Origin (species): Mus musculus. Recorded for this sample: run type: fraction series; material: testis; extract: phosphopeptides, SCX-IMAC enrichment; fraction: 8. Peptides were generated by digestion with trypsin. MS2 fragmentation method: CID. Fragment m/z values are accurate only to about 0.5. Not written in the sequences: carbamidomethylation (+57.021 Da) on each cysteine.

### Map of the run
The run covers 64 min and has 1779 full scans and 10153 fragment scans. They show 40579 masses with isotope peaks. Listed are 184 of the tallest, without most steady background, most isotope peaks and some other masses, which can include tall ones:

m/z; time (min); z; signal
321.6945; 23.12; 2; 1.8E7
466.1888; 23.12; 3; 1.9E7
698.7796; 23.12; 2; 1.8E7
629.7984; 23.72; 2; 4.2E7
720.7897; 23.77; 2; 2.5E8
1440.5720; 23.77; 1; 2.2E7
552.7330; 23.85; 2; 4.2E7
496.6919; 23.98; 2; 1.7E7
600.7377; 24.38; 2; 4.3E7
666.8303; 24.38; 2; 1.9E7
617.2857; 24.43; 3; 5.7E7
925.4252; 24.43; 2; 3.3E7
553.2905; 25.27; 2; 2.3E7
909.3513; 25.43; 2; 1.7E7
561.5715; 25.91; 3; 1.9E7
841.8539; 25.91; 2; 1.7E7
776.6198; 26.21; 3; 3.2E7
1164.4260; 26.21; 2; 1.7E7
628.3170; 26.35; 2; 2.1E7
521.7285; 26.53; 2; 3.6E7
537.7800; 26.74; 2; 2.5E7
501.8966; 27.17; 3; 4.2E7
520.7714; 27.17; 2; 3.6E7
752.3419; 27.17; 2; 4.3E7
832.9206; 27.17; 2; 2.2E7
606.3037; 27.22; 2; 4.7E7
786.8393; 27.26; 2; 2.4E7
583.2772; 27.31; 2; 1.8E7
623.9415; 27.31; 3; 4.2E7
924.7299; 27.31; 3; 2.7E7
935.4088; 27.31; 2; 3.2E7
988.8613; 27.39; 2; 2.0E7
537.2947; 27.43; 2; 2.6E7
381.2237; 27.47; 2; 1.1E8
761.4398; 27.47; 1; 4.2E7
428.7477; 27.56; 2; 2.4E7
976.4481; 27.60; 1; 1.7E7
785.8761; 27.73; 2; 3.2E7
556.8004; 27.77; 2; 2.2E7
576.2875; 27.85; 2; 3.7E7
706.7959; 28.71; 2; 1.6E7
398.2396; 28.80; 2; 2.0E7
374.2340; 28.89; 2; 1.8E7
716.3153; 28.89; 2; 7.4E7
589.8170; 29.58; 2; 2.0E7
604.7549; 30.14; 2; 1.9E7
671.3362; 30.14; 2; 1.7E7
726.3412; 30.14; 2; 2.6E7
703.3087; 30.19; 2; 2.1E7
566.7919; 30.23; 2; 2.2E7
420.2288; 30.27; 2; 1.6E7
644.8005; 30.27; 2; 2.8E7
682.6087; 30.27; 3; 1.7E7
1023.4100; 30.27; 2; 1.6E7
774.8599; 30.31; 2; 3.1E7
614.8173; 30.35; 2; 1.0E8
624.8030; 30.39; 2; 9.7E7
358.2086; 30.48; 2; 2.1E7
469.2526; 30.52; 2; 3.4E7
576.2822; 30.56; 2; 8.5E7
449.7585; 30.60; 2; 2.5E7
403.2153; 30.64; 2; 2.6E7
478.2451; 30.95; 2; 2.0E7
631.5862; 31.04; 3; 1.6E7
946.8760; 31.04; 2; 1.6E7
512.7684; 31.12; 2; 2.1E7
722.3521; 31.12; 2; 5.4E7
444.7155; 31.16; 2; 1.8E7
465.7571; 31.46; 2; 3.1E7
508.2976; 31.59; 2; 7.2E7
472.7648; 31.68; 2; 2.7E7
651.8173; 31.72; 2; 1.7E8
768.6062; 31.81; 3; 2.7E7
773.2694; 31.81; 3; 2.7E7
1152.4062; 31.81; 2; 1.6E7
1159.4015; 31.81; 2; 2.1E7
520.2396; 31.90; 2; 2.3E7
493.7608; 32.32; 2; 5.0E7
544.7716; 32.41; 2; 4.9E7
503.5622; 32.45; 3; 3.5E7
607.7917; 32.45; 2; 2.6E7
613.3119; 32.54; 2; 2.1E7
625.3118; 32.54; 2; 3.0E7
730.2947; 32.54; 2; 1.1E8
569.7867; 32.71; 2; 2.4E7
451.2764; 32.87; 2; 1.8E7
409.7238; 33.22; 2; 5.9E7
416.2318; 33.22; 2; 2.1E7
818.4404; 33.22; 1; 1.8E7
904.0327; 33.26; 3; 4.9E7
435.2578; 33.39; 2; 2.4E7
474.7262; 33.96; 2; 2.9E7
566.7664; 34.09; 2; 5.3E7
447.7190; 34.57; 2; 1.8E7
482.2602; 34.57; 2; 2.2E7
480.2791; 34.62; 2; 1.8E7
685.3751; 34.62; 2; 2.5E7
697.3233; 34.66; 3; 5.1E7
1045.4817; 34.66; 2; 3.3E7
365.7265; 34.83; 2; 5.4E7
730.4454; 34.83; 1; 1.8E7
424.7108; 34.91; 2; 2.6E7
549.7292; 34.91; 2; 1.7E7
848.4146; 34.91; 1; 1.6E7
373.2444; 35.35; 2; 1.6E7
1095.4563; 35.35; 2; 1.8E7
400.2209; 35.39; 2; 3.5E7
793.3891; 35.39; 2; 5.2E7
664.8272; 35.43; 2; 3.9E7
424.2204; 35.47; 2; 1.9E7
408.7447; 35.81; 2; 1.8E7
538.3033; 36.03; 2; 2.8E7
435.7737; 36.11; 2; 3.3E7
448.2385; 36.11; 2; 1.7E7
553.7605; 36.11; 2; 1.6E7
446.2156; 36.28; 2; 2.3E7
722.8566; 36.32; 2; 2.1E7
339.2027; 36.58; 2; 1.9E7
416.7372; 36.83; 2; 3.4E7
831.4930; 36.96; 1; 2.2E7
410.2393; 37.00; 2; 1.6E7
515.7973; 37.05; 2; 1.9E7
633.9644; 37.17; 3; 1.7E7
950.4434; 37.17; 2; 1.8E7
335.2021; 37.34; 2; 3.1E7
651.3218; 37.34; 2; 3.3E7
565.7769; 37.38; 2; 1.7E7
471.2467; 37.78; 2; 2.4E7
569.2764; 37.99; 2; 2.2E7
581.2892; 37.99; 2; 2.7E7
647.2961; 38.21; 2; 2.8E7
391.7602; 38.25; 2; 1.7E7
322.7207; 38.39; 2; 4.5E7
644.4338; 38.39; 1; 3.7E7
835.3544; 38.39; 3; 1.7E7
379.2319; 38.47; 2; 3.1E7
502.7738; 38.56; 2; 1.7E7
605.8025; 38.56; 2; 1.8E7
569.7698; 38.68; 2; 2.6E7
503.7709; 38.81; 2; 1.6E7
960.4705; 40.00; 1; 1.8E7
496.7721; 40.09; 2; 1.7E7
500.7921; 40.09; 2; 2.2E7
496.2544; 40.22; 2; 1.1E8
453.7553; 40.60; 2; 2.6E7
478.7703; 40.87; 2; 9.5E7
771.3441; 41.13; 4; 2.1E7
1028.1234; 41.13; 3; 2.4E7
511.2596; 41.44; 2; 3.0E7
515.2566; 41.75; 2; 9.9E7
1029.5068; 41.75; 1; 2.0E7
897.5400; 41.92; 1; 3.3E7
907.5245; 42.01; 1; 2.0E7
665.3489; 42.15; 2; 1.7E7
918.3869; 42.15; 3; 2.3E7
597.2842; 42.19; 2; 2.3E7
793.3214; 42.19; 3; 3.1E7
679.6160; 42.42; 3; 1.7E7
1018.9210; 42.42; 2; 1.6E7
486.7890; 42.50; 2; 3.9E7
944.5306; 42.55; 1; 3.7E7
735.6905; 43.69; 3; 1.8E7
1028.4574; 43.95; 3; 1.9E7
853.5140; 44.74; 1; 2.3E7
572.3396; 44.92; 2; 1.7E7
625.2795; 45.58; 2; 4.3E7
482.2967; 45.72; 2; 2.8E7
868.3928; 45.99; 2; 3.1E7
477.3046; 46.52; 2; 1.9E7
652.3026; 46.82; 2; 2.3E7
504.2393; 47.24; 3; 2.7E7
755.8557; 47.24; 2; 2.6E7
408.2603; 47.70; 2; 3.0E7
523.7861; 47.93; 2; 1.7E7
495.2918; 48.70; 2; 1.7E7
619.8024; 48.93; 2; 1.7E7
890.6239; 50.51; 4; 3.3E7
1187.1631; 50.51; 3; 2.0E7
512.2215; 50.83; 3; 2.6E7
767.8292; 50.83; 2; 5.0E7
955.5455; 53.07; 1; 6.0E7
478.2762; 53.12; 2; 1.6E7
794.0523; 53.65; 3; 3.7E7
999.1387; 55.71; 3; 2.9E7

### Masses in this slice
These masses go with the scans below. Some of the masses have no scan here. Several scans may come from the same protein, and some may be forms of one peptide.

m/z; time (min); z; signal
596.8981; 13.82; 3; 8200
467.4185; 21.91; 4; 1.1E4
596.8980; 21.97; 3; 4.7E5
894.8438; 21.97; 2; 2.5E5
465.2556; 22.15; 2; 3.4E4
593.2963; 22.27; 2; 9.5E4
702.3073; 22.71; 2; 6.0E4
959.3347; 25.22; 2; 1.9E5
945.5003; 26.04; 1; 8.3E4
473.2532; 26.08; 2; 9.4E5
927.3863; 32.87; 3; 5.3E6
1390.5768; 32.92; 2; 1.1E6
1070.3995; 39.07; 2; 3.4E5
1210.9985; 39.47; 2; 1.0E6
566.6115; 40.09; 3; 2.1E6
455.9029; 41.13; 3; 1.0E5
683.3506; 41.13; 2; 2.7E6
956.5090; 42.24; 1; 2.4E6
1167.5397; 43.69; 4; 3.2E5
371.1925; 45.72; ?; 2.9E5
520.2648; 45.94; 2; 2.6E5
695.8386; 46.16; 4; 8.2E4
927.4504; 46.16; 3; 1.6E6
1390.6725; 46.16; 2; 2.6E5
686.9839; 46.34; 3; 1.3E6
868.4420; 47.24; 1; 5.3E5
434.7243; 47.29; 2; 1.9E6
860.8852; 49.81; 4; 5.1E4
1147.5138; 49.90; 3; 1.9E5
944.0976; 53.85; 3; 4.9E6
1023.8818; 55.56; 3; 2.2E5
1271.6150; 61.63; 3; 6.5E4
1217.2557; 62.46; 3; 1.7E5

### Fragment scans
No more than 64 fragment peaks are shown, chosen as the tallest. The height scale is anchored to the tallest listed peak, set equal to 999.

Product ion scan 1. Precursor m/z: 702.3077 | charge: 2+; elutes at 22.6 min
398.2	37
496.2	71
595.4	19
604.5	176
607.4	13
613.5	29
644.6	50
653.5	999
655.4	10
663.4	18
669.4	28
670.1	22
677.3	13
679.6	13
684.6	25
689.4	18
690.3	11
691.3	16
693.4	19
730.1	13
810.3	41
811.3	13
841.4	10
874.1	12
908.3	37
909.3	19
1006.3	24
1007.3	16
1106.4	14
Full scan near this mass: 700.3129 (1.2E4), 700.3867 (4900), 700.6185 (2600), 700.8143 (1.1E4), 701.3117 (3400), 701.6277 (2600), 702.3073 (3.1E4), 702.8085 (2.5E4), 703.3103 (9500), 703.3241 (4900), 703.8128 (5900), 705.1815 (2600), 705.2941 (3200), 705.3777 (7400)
Ranked matches:
#1 AKVVSQS[Phospho]QPGS[Phospho]R	50%
#2 AKVVS[Phospho]QSQPGS[Phospho]R	40%
The site of the modification is ambiguous.
Fragment annotation, assuming the first: y4 = 496.2, b6 = 613.5, prec-H3PO4 2+ = 653.5, b8-H3PO4 = 810.3, b8-H3PO4 isotope = 811.3, y8 = 1006.3, y10-H3PO4 = 1106.4

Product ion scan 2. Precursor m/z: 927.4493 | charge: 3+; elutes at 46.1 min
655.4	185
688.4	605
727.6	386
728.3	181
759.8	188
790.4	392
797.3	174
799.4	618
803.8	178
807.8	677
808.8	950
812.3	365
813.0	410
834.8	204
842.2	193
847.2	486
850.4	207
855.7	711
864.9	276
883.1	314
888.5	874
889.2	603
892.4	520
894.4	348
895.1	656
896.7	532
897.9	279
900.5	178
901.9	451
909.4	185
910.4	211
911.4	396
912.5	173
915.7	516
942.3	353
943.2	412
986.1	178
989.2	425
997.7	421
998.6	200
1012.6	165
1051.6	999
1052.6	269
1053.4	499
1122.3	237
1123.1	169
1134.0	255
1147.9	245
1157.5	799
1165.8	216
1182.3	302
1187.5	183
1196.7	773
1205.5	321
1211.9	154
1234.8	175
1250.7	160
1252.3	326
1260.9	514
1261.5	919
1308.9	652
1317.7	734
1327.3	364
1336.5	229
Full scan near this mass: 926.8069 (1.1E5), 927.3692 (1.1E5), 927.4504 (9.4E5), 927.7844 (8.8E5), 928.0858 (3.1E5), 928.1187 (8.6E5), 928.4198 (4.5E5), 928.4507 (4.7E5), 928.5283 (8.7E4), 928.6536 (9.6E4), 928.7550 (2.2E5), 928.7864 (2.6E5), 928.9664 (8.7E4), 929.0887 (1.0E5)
Ranked matches:
#1 LTRPESLVTCPAQGSLQSS[Phospho]PAMEIK	85%
#2 LTRPESLVTCPAQGSLQS[Phospho]SPAMEIK	15%
The site of the modification is ambiguous.
Fragment annotation, assuming the first: y6 = 688.4, b13 2+ = 727.6, b15 2+ = 799.4, y16 2+ = 892.4, prec-H3PO4 3+ = 895.1, b8 = 896.7, b8 isotope = 897.9, y8 = 942.3, y17 2+ = 943.2, b9 = 997.7, b9 isotope = 998.6, b21-H2O 2+ = 1122.3, b22-H3PO4 2+ = 1147.9, b22 2+ = 1196.7, y22 2+ = 1205.5, y23-H3PO4 2+ = 1234.8, b23 2+ = 1261.5, b24 2+ = 1317.7

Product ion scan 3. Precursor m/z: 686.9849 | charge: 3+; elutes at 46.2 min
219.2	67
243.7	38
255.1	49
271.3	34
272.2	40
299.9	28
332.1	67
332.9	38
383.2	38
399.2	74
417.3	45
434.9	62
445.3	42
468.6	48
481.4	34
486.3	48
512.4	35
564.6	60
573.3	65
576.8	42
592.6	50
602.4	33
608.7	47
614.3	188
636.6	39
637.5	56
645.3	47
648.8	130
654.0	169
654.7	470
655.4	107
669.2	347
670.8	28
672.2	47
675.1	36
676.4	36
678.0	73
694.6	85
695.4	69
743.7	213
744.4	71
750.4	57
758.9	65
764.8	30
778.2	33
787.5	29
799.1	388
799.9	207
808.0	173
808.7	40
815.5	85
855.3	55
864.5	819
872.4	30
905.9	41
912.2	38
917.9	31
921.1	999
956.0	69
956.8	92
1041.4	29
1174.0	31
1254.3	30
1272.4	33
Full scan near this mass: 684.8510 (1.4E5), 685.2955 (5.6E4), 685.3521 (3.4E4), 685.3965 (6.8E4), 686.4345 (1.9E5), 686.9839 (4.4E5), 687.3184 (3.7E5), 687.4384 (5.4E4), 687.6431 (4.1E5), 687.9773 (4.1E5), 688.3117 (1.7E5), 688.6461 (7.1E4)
Ranked matches:
#1 FALLQVDSGSGS[Phospho]DSEPGKGK	35%
#2 FALLQVDSGSGSDS[Phospho]EPGKGK	30%
#3 FALLQVDSGS[Phospho]GSDSEPGKGK	20%
#4 FALLQVDS[Phospho]GSGSDSEPGKGK	10%
The site of the modification is ambiguous.
Fragment annotation, assuming the first: b2 = 219.2, b4 = 445.3, y5 = 486.3, y11 2+ = 564.6, b5 = 573.3, y18 3+ = 614.3, y14-H3PO4 2+ = 645.3, prec-H3PO4 3+ = 654.7, b6 = 672.2, y14 2+ = 694.6, y15 2+ = 743.7, y16-H3PO4 2+ = 758.9, y16 2+ = 808.0, b17-H3PO4 2+ or y17-H3PO4 2+ = 815.5, y17 2+ or b17 2+ = 864.5, y18 2+ = 921.1, b19 2+ or y19 2+ = 956.8, y10 = 1041.4, y13 = 1272.4

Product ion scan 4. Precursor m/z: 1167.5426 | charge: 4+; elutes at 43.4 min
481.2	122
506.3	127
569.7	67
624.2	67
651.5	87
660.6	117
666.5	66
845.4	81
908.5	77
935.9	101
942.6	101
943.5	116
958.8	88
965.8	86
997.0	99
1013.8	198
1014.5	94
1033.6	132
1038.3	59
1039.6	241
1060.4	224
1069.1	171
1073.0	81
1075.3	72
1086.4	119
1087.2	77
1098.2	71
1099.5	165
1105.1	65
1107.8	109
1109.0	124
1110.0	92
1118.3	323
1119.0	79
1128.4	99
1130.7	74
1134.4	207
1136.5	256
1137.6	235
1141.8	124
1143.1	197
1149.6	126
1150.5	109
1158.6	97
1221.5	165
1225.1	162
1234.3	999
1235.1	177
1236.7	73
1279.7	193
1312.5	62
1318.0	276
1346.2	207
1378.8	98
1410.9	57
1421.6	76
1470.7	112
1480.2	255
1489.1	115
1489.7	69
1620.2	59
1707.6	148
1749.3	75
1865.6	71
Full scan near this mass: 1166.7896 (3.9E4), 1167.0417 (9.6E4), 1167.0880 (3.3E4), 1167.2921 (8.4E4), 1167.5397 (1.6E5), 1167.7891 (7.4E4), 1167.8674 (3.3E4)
Ranked matches: not identified

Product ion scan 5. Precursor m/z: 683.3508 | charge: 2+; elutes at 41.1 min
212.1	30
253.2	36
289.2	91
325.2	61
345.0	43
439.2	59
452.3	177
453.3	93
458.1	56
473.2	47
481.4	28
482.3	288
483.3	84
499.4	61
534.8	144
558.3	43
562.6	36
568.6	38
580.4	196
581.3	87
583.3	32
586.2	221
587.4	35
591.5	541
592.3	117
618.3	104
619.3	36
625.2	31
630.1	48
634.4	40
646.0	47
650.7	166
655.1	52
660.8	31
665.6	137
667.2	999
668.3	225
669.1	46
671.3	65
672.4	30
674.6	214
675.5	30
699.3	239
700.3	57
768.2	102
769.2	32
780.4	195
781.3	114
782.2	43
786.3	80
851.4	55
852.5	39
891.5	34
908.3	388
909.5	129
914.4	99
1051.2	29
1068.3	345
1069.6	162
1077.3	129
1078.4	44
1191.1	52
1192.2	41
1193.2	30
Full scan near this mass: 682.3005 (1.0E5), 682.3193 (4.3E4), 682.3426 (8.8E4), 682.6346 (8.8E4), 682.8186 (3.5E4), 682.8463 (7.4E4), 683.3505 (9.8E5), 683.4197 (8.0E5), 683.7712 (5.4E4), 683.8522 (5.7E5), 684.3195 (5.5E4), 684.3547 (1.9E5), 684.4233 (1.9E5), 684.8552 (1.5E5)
Ranked matches:
#1 IAICGAISQYNR	99%
Fragment annotation: y2 = 289.2, y3 = 452.3, b4 = 458.1, y9 2+ = 534.8, a6 = 558.3, y4 = 580.4, y4 isotope = 581.3, b6 = 586.2, b6 isotope = 587.4, y10 2+ = 591.5, y5 = 667.2, y5 isotope = 668.3, a7 = 671.3, prec-H2O 2+ = 674.6, b7 = 699.3, b7 isotope = 700.3, b8-H2O = 768.2, b8-H2O isotope = 769.2, y6 = 780.4, y6 isotope = 781.3, b8 = 786.3, y7 = 851.4, y8-NH3 = 891.5, y8 = 908.3, y8 isotope = 909.5, b9 = 914.4, y9 = 1068.3, b10 = 1077.3, b10 isotope = 1078.4

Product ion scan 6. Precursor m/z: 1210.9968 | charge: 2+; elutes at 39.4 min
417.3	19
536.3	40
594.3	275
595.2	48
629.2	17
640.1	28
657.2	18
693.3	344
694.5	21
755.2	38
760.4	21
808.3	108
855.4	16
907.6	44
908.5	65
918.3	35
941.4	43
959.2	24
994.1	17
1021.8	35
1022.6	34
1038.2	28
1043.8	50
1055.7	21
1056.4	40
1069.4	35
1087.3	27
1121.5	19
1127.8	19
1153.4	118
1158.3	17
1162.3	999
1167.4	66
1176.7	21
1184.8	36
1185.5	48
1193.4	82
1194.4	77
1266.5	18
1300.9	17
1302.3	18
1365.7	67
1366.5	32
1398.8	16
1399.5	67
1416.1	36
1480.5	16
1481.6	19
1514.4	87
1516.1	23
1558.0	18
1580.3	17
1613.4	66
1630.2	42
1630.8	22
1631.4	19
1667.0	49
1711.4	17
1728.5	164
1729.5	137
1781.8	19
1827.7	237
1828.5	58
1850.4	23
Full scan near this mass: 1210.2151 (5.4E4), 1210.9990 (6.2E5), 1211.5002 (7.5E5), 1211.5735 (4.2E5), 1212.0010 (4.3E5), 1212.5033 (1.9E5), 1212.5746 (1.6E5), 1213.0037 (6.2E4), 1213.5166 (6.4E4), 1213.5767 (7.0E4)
Ranked matches:
#1 TFSHS[Phospho]DGEDEDVDVDVPGPAPR	40%
#2 TFS[Phospho]HSDGEDEDVDVDVPGPAPR	35%
#3 T[Phospho]FSHSDGEDEDVDVDVPGPAPR	20%
The site of the modification is ambiguous.
Fragment annotation, assuming the first: y6 = 594.3, y6 isotope = 595.2, b5 = 640.1, b6-H3PO4 = 657.2, y7 = 693.3, y7 isotope = 694.5, b6 = 755.2, y8 = 808.3, y9 = 907.6, b8 = 941.4, b9 = 1056.4, prec-H3PO4 2+ = 1162.3, b10-H2O = 1167.4, b10 = 1185.5, y13 = 1365.7, b12 = 1399.5, b13 = 1514.4, b15-H3PO4 = 1630.8, b15 = 1728.5, b15 isotope = 1729.5, b16 = 1827.7

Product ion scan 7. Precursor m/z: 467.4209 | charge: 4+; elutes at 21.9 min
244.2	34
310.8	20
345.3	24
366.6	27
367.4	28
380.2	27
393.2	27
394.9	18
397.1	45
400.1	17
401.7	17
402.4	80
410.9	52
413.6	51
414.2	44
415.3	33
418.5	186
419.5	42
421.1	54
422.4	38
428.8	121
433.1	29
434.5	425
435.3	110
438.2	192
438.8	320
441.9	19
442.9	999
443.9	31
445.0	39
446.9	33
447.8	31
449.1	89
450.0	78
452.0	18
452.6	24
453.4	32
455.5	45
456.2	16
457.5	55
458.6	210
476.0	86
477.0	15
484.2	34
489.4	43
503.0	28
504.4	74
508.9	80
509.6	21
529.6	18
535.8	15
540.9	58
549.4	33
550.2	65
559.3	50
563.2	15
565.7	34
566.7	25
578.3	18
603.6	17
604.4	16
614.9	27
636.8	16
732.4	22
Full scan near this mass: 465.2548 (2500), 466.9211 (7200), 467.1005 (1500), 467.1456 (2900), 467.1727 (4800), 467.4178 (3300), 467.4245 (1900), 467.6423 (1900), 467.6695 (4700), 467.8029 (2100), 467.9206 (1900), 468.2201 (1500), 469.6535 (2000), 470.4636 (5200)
Ranked matches: unknown

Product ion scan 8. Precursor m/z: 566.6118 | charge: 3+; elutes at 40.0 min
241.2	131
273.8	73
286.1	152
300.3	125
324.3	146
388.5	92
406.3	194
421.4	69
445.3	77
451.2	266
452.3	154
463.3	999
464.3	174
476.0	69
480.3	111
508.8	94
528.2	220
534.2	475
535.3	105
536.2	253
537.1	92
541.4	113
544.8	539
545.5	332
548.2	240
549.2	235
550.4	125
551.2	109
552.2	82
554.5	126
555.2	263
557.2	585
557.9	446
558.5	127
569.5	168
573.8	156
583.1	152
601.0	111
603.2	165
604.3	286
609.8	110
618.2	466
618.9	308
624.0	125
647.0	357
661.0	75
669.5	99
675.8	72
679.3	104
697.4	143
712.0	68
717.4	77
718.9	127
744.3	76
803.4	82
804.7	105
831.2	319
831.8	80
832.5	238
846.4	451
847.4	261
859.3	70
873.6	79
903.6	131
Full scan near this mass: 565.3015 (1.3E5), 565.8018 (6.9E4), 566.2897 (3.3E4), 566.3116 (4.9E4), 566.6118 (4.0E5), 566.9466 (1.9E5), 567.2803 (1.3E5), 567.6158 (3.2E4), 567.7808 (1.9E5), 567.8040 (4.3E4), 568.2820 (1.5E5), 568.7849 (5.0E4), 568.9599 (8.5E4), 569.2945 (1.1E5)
Ranked matches:
#1 SSS[Phospho]PGKLLGSGLAGGSSR	60%
#2 SS[Phospho]SPGKLLGSGLAGGSSR	20%
#3 S[Phospho]SSPGKLLGSGLAGGSSR	10%
The site of the modification is ambiguous.
Fragment annotation, assuming the first: y4 = 406.3, y5 = 463.3, y5 isotope = 464.3, b13-H3PO4 2+ = 569.5, b12 2+ = 583.1, b13 2+ = 618.2, b14 2+ = 647.0, b15 2+ = 675.8, b16 2+ = 718.9, b8-H2O = 832.5

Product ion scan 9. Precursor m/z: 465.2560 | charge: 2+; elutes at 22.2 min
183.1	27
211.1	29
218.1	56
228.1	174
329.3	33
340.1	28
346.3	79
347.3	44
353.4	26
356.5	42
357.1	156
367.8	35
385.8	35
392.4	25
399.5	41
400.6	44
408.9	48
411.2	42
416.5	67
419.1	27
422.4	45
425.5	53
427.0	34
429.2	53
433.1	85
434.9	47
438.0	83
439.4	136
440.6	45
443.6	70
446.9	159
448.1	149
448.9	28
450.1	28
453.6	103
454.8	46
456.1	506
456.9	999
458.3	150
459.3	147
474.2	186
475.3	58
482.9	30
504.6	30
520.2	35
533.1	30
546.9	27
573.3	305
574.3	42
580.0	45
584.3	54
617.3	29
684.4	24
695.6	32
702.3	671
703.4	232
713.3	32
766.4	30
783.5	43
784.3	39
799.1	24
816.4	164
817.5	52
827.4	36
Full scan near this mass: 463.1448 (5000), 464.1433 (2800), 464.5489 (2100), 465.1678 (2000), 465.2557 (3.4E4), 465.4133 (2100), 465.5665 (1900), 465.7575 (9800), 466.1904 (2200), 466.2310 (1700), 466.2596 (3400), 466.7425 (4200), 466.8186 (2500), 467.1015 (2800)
Ranked matches:
#1 INEVQQAK	99%
Fragment annotation: b2-NH3 = 211.1, y2 = 218.1, b2 = 228.1, b3-NH3 = 340.1, y3 = 346.3, b3 = 357.1, prec-H2O 2+ = 456.1, y4 = 474.2, y4 isotope = 475.3, y5 = 573.3, y5 isotope = 574.3, b5 = 584.3, y6 = 702.3, y6 isotope = 703.4, b7-NH3 = 766.4, b7 = 783.5, y7 = 816.4, y7 isotope = 817.5

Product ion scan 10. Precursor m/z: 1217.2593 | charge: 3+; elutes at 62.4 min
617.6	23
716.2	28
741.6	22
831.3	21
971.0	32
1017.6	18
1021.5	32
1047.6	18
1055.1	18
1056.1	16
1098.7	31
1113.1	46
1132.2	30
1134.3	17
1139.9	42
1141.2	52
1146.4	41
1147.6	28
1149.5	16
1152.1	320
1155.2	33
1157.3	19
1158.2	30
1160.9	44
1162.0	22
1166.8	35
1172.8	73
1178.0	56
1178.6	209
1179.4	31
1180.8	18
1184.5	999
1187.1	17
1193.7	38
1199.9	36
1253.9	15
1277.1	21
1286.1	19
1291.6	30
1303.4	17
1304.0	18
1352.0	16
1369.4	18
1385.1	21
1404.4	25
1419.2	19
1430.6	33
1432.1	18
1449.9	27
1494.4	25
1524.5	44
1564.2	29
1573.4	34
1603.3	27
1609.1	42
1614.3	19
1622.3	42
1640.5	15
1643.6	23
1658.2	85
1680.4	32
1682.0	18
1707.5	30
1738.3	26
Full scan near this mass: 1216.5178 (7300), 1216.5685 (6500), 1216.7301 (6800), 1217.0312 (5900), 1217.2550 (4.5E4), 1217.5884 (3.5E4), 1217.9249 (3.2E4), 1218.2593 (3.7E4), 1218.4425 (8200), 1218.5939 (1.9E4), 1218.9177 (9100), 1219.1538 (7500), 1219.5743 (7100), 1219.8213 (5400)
Ranked matches:
#1 VHGLPSTNLQGS[Phospho]GLS[Phospho]TGSPEKDGLNLVDVSELLR	20%
#2 VHGLPS[Phospho]T[Phospho]NLQGSGLSTGSPEKDGLNLVDVSELLR	10%
#3 VHGLPS[Phospho]TNLQGSGLS[Phospho]TGSPEKDGLNLVDVSELLR	10%
#4 VHGLPS[Phospho]TNLQGSGLSTGS[Phospho]PEKDGLNLVDVSELLR	5%
The site of the modification is ambiguous.
Fragment annotation, assuming the first: y7 = 831.3, y18 2+ = 971.0, y19 2+ = 1021.5, y22-H3PO4 2+ = 1141.2, y33-H2O 3+ or y33-NH3 3+ = 1178.6, y30-H3PO4 2+ = 1573.4, y30 2+ = 1622.3, y32-H3PO4 2+ = 1658.2, y32 2+ = 1707.5, b33 2+ = 1738.3

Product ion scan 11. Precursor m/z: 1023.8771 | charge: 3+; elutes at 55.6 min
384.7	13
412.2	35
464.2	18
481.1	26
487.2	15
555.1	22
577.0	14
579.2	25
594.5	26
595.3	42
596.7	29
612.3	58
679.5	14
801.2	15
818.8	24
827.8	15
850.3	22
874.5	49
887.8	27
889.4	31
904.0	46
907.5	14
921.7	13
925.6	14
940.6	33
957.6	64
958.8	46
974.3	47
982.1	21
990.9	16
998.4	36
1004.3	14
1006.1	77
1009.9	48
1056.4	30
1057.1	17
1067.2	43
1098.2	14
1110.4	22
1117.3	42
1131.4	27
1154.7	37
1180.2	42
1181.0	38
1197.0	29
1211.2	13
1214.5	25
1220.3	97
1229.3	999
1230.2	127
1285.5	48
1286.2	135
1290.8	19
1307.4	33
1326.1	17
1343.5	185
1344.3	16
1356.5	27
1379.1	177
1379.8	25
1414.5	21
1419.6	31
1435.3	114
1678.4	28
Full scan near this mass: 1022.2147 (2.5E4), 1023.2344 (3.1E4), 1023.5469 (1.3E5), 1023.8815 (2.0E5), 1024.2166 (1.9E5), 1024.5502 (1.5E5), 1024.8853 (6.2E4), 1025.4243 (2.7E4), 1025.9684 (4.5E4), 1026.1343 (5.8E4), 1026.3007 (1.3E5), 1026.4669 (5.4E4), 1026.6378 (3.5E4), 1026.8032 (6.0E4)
Ranked matches:
#1 AQIADLPAGSSGTILVELDEGQKPYLVQ[Deamidated]R	40%
#2 AQIADLPAGSSGTILVELDEGQ[Deamidated]KPYLVQR	25%
#3 AQIADLPAGSSGTILVELDEGQKPYLVQR as its M+1 isotope	15%
Fragment annotation, assuming the first: b6-NH3 = 595.3, b6 = 612.3, y27 3+ = 957.6, b20-H2O 2+ = 982.1, y20 2+ = 1117.3, y23 2+ = 1229.3, y24 2+ = 1286.2, y25 2+ = 1343.5, y26 2+ = 1379.1, y27 2+ = 1435.3

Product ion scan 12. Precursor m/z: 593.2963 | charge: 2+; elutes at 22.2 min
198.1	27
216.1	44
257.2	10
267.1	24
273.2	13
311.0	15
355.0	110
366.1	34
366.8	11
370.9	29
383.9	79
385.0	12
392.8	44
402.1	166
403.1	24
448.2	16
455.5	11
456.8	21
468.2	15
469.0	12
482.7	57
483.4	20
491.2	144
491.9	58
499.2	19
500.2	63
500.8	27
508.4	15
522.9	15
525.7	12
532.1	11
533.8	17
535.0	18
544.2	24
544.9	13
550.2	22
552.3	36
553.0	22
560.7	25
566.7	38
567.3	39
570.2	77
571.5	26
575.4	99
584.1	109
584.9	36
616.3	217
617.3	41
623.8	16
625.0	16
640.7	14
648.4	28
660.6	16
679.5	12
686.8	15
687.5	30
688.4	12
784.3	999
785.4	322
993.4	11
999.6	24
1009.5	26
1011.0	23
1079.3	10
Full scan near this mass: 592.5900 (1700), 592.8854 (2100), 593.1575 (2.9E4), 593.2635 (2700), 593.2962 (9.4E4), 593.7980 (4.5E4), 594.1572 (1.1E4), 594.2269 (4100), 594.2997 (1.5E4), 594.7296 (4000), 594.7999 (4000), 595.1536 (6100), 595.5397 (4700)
Ranked matches:
#1 VSSQPAPSQER	99%
Fragment annotation: y7 2+ = 392.8, b4 = 402.1, b4 isotope = 403.1, y8 2+ = 456.8, y9-H2O 2+ = 491.2, y9 2+ = 500.2, b6-H2O = 552.3, b6 = 570.2, prec-H2O 2+ = 584.1, y5 = 616.3, y5 isotope = 617.3, y7 = 784.3, y7 isotope = 785.4, y9 = 999.6

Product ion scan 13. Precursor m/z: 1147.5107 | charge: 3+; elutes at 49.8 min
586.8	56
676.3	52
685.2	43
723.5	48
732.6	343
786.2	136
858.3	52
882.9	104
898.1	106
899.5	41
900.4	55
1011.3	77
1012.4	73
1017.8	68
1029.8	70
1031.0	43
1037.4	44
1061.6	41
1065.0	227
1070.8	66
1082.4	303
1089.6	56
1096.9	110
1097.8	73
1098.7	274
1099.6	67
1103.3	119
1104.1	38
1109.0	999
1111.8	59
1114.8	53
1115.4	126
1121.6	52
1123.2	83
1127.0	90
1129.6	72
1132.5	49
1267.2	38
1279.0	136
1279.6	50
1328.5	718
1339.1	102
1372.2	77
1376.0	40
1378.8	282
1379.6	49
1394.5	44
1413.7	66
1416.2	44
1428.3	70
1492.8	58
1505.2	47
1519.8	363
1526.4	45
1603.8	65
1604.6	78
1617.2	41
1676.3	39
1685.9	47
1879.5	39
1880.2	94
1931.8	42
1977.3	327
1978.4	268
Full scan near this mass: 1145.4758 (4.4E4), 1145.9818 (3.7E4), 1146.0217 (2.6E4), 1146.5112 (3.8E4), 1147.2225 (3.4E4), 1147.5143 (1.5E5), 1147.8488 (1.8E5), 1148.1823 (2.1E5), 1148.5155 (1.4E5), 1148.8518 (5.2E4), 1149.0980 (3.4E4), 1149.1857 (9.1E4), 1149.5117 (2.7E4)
Ranked matches:
#1 VIQATTHFLQKPVPGFEECEDEVTS[Phospho]DPATD	85%
Fragment annotation: y6-H3PO4 = 586.8, b13 2+ = 732.6, y7 = 786.2, b16 2+ = 882.9, b8 = 898.1, b9 = 1011.3, b29-H2O 3+ = 1096.9, b29 3+ = 1103.3, b22 2+ = 1279.0, b23 2+ = 1328.5, b24 2+ = 1378.8, y24 2+ = 1413.7, b26 2+ = 1519.8, y14 = 1676.3, y17-H3PO4 = 1879.5, y16 = 1880.2, y17 = 1977.3, y17 isotope = 1978.4

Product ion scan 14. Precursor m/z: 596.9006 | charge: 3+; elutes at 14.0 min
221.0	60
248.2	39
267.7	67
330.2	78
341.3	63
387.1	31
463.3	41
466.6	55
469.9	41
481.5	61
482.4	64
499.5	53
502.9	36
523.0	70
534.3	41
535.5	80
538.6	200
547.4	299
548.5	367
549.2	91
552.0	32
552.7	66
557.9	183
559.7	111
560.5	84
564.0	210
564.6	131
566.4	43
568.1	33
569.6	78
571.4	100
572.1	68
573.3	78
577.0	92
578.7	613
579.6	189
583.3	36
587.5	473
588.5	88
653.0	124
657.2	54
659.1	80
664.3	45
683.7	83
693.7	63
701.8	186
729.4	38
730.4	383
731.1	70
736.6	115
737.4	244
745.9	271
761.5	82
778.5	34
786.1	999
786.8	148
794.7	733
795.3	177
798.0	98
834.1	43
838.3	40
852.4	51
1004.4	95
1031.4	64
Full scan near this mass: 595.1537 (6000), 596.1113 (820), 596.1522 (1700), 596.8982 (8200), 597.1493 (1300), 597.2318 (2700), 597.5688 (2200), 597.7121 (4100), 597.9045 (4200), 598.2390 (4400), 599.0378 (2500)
Ranked matches:
#1 AEEGGESEGDAS[Phospho]EKDAK	60%
#2 AEEGGES[Phospho]EGDASEKDAK	30%
The site of the modification is ambiguous.
Fragment annotation, assuming the first: b4 = 387.1, y11-H3PO4 2+ = 559.7, prec-H3PO4 3+ = 564.6, y13-H3PO4 2+ = 653.0, y13 2+ = 701.8, y14 2+ or y7-H3PO4 = 730.4, b15-H3PO4 2+ = 737.4, y15-H3PO4 2+ = 745.9, b15 2+ = 786.1, y15 2+ = 794.7, y10-H3PO4 = 1031.4

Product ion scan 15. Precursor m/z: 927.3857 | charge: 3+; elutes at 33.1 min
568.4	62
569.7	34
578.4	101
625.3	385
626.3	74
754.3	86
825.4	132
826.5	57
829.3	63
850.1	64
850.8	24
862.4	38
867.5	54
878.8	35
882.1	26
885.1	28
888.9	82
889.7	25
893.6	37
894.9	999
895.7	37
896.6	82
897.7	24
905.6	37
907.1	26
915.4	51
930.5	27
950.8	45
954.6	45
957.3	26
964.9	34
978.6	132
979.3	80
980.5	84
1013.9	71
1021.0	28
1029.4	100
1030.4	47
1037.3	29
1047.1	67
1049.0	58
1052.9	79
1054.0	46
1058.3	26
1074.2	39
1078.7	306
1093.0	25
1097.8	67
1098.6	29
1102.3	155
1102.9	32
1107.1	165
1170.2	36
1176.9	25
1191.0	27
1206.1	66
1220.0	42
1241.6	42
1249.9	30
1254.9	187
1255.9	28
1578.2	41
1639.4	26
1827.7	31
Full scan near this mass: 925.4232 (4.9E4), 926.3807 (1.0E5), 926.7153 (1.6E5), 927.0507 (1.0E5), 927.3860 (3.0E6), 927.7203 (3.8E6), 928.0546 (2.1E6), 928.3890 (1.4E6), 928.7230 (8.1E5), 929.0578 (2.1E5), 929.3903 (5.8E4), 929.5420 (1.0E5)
Ranked matches:
#1 LPAPAKPEQDS[Phospho]DS[Phospho]DSEGAAEGPAGAPR	55%
#2 LPAPAKPEQDS[Phospho]DSDS[Phospho]EGAAEGPAGAPR	25%
#3 LPAPAKPEQDSDS[Phospho]DS[Phospho]EGAAEGPAGAPR	20%
The site of the modification is ambiguous.
Fragment annotation, assuming the first: y6 = 568.4, b6 = 578.4, y7 = 625.3, y7 isotope = 626.3, y8 = 754.3, y9 = 825.4, y9 isotope = 826.5, b15 2+ = 850.1, y17 2+ = 867.5, prec-H3PO4 3+ = 894.9, y10 = 896.6, y10 isotope = 897.7, b19-H3PO4 2+ = 964.9, b18 2+ = 978.6, b19 2+ = 1013.9, b20-H3PO4 2+ or b10-H2O = 1029.4, y21-H3PO4 2+ = 1052.9, b20 2+ = 1078.7, y21 2+ = 1102.3, b21 2+ = 1107.1, b23 2+ = 1191.0, b25-H3PO4 2+ = 1206.1, y24 2+ = 1249.9, b25 2+ or b26-H3PO4 2+ = 1254.9, b16 = 1827.7

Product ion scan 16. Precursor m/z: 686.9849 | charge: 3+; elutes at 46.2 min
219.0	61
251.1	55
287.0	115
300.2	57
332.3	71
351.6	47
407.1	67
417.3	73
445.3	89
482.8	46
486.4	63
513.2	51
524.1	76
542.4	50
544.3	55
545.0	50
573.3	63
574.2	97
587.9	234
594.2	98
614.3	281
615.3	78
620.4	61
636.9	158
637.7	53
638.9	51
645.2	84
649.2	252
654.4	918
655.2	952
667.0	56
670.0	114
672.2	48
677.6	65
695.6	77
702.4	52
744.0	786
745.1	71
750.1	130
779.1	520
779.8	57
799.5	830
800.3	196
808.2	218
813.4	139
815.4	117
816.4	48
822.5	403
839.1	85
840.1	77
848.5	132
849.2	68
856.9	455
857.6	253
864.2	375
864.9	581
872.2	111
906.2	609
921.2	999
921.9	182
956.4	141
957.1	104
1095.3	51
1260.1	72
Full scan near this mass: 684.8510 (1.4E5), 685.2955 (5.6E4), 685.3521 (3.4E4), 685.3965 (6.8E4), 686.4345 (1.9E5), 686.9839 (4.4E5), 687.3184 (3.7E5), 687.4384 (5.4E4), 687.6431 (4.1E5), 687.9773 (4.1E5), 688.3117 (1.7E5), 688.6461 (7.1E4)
Ranked matches:
#1 FALLQVDSGS[Phospho]GSDSEPGKGK	65%
#2 FALLQVDSGSGS[Phospho]DSEPGKGK	15%
#3 FALLQVDS[Phospho]GSGSDSEPGKGK	10%
#4 FALLQVDSGSGSDS[Phospho]EPGKGK	5%
The site of the modification is ambiguous.
Fragment annotation, assuming the first: b2 = 219.0, a4 = 417.3, b4 = 445.3, y5 = 486.4, b5 = 573.3, y13-H3PO4 2+ = 587.9, y18 3+ = 614.3, y13 2+ = 636.9, y14-H3PO4 2+ = 645.2, prec-H3PO4 3+ = 654.4, y7 = 702.4, y15 2+ = 744.0, y16 2+ = 808.2, b17-H3PO4 2+ or y17-H3PO4 2+ = 815.4, b8-NH3 = 857.6, b17 2+ or y17 2+ = 864.2, y18-H3PO4 2+ = 872.2, y18 2+ = 921.2, y19 2+ = 956.4, b19 2+ = 957.1

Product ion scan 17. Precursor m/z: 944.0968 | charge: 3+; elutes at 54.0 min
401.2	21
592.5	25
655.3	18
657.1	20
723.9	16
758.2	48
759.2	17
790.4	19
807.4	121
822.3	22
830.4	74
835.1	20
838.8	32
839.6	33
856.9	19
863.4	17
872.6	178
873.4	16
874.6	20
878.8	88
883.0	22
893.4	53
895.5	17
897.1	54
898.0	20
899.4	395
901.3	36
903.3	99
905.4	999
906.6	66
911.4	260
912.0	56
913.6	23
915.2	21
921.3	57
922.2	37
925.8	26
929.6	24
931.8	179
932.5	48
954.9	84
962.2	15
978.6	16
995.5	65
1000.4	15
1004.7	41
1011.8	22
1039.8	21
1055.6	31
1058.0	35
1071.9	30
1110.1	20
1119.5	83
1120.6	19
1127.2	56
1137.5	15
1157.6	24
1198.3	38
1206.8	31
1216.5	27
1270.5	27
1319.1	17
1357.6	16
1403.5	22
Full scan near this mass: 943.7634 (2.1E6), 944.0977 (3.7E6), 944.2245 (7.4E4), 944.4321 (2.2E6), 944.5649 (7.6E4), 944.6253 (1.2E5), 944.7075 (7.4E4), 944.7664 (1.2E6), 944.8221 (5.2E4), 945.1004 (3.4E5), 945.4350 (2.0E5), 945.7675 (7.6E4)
Ranked matches:
#1 ELVHLSELPPTPLHISEDS[Phospho]SS[Phospho]PER as its M+1 isotope	35%
#2 ELVHLSELPPTPLHIS[Phospho]EDSSS[Phospho]PER as its M+1 isotope	25%
#3 ELVHLSELPPTPLHISEDSS[Phospho]S[Phospho]PER as its M+1 isotope	15%
#4 ELVHLSELPPTPLHISEDS[Phospho]S[Phospho]SPER as its M+1 isotope	10%
The site of the modification is ambiguous.
Fragment annotation, assuming the first: y3 = 401.2, b5 = 592.5, y13-H3PO4 2+ = 758.2, y13 2+ = 807.4, y6 = 822.3, b8-H2O = 903.3, prec-H3PO4 3+ = 911.4, b8 = 921.3, b8 isotope = 922.2, y16 2+ = 954.9, b18 2+ = 1004.7, y17 2+ = 1011.8, y9-H3PO4 = 1055.6, y19 2+ = 1119.5, y20-H3PO4 2+ = 1127.2, b11 = 1216.5, y11 = 1403.5

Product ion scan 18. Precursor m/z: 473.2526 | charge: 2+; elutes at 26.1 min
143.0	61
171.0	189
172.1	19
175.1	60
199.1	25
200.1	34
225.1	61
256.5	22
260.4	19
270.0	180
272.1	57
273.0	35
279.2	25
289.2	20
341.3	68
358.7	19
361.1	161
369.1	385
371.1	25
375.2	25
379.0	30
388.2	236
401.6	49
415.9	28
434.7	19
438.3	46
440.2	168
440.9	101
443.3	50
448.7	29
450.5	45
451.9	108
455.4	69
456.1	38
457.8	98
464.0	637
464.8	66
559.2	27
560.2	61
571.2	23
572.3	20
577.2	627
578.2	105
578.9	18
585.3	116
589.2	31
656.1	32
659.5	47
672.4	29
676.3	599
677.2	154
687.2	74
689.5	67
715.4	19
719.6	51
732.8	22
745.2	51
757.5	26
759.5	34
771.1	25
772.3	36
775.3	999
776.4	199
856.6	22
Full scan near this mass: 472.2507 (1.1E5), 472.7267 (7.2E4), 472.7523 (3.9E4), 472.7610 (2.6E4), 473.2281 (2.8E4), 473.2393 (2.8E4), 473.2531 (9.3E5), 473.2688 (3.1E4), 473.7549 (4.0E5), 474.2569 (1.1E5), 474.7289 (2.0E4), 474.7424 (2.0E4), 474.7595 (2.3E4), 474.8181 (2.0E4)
Ranked matches:
#1 AVVVTDGER	99%
Fragment annotation: a2 = 143.0, b2 = 171.0, y1 = 175.1, b3 = 270.0, y3 = 361.1, b4 = 369.1, y7 2+ = 388.2, prec-H2O 2+ = 464.0, y5-H2O = 559.2, y5-NH3 = 560.2, y5 = 577.2, y5 isotope = 578.2, b6 = 585.3, y6 = 676.3, y6 isotope = 677.2, y7 = 775.3, y7 isotope = 776.4

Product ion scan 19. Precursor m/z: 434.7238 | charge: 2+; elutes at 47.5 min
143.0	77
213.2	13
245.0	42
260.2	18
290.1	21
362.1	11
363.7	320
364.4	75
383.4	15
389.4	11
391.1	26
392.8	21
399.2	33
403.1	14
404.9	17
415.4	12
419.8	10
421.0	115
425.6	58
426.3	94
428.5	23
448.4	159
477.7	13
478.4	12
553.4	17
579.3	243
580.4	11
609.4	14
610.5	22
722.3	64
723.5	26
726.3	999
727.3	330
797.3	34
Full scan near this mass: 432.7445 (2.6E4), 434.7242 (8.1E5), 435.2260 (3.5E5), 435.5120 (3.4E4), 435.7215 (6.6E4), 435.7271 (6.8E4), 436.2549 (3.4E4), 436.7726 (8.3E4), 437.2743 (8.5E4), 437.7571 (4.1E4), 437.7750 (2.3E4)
Ranked matches:
#1 AAFMGMLK	99%
Fragment annotation: b2 = 143.0, b3 = 290.1, y6 2+ = 363.7, y3 = 391.1, y7 2+ = 399.2, b4-H2O = 403.1, b4 = 421.0, prec-H2O 2+ = 425.6, y4 = 448.4, y5 = 579.3, y5 isotope = 580.4, b7 = 722.3, y6 = 726.3, y6 isotope = 727.3, y7 = 797.3

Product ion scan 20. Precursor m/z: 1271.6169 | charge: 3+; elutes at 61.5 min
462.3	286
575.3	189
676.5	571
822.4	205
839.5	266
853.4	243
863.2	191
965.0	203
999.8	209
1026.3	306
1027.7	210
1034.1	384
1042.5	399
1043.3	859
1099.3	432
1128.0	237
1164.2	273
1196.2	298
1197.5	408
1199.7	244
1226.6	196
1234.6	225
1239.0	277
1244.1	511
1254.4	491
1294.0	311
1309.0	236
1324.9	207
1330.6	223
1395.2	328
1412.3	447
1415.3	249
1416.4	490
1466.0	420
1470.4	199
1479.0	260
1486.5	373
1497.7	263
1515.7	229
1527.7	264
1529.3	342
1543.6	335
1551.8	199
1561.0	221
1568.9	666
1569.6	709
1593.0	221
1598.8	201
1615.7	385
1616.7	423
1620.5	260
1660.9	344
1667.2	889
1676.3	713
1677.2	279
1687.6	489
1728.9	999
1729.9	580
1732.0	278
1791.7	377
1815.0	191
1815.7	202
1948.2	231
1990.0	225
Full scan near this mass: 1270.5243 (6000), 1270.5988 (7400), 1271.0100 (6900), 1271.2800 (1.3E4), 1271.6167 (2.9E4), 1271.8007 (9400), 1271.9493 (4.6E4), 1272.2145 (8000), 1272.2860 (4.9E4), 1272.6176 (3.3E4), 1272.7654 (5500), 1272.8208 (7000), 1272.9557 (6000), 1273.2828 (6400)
Ranked matches:
#1 AMASINERPIIFALSNPTAQAECTAEDAYTLTEGR as its M+1 isotope	30%
#2 AMASIN[Deamidated]ERPIIFALSNPTAQAECTAEDAYTLTEGR	20%
#3 AMASINERPIIFALSN[Deamidated]PTAQAECTAEDAYTLTEGR	15%
#4 AMASINER[Deamidated]PIIFALSNPTAQAECTAEDAYTLTEGR	15%
Fragment annotation, assuming the first: y4 = 462.3, y5 = 575.3, y6 = 676.5, y7-NH3 = 822.4, y7 = 839.5, b19 2+ = 999.8, y19 2+ = 1042.5, b21 2+ or y20 2+ = 1099.3, y22 2+ = 1199.7, b23-H2O 2+ = 1234.6, b24 2+ = 1294.0, y24 2+ = 1309.0, y27 2+ = 1470.4, y13 = 1486.5, b14 = 1527.7, b29 2+ = 1568.9, y14-NH3 = 1598.8, y14 = 1615.7, y14 isotope = 1616.7, b31 2+ = 1676.3, b16 = 1728.9, b16 isotope = 1729.9

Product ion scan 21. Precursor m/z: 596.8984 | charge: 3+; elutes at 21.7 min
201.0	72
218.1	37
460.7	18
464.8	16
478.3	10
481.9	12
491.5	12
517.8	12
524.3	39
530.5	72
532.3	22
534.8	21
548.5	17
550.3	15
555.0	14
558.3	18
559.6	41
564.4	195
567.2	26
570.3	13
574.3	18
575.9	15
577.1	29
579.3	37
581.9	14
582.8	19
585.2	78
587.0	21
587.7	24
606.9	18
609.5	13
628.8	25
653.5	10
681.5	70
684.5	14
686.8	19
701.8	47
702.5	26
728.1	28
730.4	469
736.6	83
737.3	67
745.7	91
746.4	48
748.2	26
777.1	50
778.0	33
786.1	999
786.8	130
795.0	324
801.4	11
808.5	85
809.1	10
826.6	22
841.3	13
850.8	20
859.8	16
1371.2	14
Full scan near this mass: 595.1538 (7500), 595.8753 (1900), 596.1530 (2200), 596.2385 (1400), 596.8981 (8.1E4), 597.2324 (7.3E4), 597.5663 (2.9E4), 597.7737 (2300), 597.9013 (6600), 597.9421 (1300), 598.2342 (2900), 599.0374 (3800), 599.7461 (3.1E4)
Ranked matches:
#1 AEEGGES[Phospho]EGDASEKDAK	95%
Fragment annotation: b2 = 201.0, y2 = 218.1, y11-H3PO4 2+ = 559.6, prec-H3PO4 3+ = 564.4, y14-H3PO4 2+ = 681.5, y13 2+ = 701.8, y14 2+ = 730.4, b15-H3PO4 2+ = 737.3, y15-H3PO4 2+ = 745.7, y7 = 748.2, b15 2+ = 786.1, y15 2+ = 795.0

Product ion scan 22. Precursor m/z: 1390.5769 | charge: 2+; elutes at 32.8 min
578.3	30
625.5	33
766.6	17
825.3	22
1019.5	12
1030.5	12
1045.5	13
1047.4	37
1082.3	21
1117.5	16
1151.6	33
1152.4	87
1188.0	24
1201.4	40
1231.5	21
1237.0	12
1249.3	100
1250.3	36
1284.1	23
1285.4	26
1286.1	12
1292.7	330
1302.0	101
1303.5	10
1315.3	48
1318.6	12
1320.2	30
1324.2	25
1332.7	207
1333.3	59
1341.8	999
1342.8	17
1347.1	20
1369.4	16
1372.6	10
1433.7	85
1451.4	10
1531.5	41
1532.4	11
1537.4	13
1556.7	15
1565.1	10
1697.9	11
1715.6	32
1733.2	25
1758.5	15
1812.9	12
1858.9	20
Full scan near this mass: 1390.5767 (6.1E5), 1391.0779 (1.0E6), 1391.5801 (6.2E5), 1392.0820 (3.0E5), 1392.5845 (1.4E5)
Ranked matches:
#1 LPAPAKPEQDS[Phospho]DSDS[Phospho]EGAAEGPAGAPR	75%
#2 LPAPAKPEQDSDS[Phospho]DS[Phospho]EGAAEGPAGAPR	15%
The site of the modification is ambiguous.
Fragment annotation, assuming the first: b6 = 578.3, y9 = 825.3, b10 = 1047.4, y12 = 1082.3, y13-H3PO4 = 1151.6, y23-H3PO4 2+ = 1152.4, y13 = 1249.3, y13 isotope = 1250.3, b13-H3PO4 = 1318.6, prec-H3PO4 2+ = 1341.8, b14-H3PO4 = 1433.7, b14 = 1531.5, b14 isotope = 1532.4, y17-H2O = 1715.6

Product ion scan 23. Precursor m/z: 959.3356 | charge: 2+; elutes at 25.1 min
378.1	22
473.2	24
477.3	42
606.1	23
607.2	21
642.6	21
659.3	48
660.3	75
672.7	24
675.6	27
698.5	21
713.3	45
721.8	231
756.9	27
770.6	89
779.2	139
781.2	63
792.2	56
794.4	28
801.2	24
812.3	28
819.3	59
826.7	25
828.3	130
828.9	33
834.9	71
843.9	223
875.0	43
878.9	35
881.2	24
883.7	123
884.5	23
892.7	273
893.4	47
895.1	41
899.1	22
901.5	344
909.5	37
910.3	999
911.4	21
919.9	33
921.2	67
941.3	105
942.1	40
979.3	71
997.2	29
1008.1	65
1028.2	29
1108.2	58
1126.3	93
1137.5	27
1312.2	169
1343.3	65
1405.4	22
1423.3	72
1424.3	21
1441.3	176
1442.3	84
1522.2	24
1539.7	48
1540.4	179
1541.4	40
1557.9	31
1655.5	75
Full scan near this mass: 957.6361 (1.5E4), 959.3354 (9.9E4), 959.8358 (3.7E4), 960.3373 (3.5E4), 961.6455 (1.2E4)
Ranked matches:
#1 RGGGS[Phospho]GGGDESEGEEVDED	99%
Fragment annotation: y3 = 378.1, y5 = 606.1, b16-H3PO4 2+ = 721.8, b16 2+ = 770.6, b17-H3PO4 2+ = 779.2, b9 = 781.2, y7 = 792.2, b10-H3PO4 = 812.3, b17 2+ = 828.3, b18-H3PO4 2+ = 843.9, b18-H2O 2+ = 883.7, b18 2+ = 892.7, b11-H3PO4 = 899.1, prec-H3PO4 2+ = 910.3, y8 = 921.2, b11-H2O = 979.3, b11 = 997.2, y9 = 1008.1, b12-H3PO4 = 1028.2, b12-H2O = 1108.2, b12 = 1126.3, y10 = 1137.5, b14 = 1312.2, b15-H3PO4 = 1343.3, y14-H2O = 1405.4, b15 = 1441.3, b15 isotope = 1442.3, b16 = 1540.4, b16 isotope = 1541.4, b17 = 1655.5

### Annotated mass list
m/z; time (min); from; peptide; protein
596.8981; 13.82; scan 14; AEEGGESEGDAS[Phospho]EKDAK (site uncertain); Htatsf1
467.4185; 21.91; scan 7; not assigned; -
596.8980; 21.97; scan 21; AEEGGES[Phospho]EGDASEKDAK; Htatsf1
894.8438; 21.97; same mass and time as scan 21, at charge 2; AEEGGES[Phospho]EGDASEKDAK; Htatsf1
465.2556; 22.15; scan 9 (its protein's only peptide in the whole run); INEVQQAK; Syce1 (rests on one peptide)
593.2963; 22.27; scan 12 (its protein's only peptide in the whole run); VSSQPAPSQER; Rsph3a (or a close relative) (rests on one peptide)
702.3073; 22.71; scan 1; AKVVSQS[Phospho]QPGS[Phospho]R (site uncertain); Clasp1
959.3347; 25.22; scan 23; RGGGS[Phospho]GGGDESEGEEVDED; Purb
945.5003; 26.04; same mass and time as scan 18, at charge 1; AVVVTDGER; Me2 (or a close relative)
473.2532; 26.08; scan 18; AVVVTDGER; Me2 (or a close relative)
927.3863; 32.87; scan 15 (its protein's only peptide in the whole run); LPAPAKPEQDS[Phospho]DS[Phospho]DSEGAAEGPAGAPR (site uncertain); Nfatc2ip (rests on one peptide)
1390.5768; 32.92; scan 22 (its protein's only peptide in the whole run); LPAPAKPEQDS[Phospho]DSDS[Phospho]EGAAEGPAGAPR (site uncertain); Nfatc2ip (rests on one peptide)
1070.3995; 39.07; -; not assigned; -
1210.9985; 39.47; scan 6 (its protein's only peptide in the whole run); TFSHS[Phospho]DGEDEDVDVDVPGPAPR (site uncertain); Pde8a (rests on one peptide)
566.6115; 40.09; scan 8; SSS[Phospho]PGKLLGSGLAGGSSR (site uncertain); Clasp1
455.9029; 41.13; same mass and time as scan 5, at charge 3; IAICGAISQYNR; Ptgr1
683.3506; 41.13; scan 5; IAICGAISQYNR; Ptgr1
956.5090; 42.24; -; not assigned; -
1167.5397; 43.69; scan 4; not assigned; -
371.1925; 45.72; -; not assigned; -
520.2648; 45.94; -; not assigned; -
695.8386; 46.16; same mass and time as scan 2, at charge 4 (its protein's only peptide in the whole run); LTRPESLVTCPAQGSLQSS[Phospho]PAMEIK (site uncertain); Tcfl5 (rests on one peptide)
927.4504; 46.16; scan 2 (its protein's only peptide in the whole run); LTRPESLVTCPAQGSLQSS[Phospho]PAMEIK (site uncertain); Tcfl5 (rests on one peptide)
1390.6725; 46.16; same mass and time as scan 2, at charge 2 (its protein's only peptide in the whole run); LTRPESLVTCPAQGSLQSS[Phospho]PAMEIK (site uncertain); Tcfl5 (rests on one peptide)
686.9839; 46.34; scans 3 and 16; FALLQVDSGS[Phospho]GSDSEPGKGK (site uncertain); Gkap1
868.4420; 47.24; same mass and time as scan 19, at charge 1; AAFMGMLK; Ptgr1
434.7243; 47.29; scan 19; AAFMGMLK; Ptgr1
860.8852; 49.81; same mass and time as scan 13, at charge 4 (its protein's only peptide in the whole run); VIQATTHFLQKPVPGFEECEDEVTS[Phospho]DPATD; Fntb (rests on one peptide)
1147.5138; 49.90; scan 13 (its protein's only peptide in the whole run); VIQATTHFLQKPVPGFEECEDEVTS[Phospho]DPATD; Fntb (rests on one peptide)
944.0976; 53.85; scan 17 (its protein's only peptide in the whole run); ELVHLSELPPTPLHISEDS[Phospho]SS[Phospho]PER as its M+1 isotope (site uncertain); Sirt1 (rests on one peptide)
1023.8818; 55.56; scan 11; AQIADLPAGSSGTILVELDEGQKPYLVQ[Deamidated]R (only a guess); Btaf1, if the peptide is right
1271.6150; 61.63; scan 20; AMASINERPIIFALSNPTAQAECTAEDAYTLTEGR as its M+1 isotope (only a guess); Me2, if the peptide is right
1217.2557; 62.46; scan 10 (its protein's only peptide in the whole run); VHGLPSTNLQGS[Phospho]GLS[Phospho]TGSPEKDGLNLVDVSELLR (only a guess); Cntrob, if the peptide is right (rests on one peptide)

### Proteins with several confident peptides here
- Scans 1 and 8: 2 peptides of CLIP-associating protein 1 (Clasp1, A0A087WNW8). These scans cover residues 682-711 of its 1475 residues.
- Scans 5 and 19: 2 peptides of Prostaglandin reductase 1 (Ptgr1, Q91YR9). These scans cover residues 236-247 and 311-318 of its 329 residues.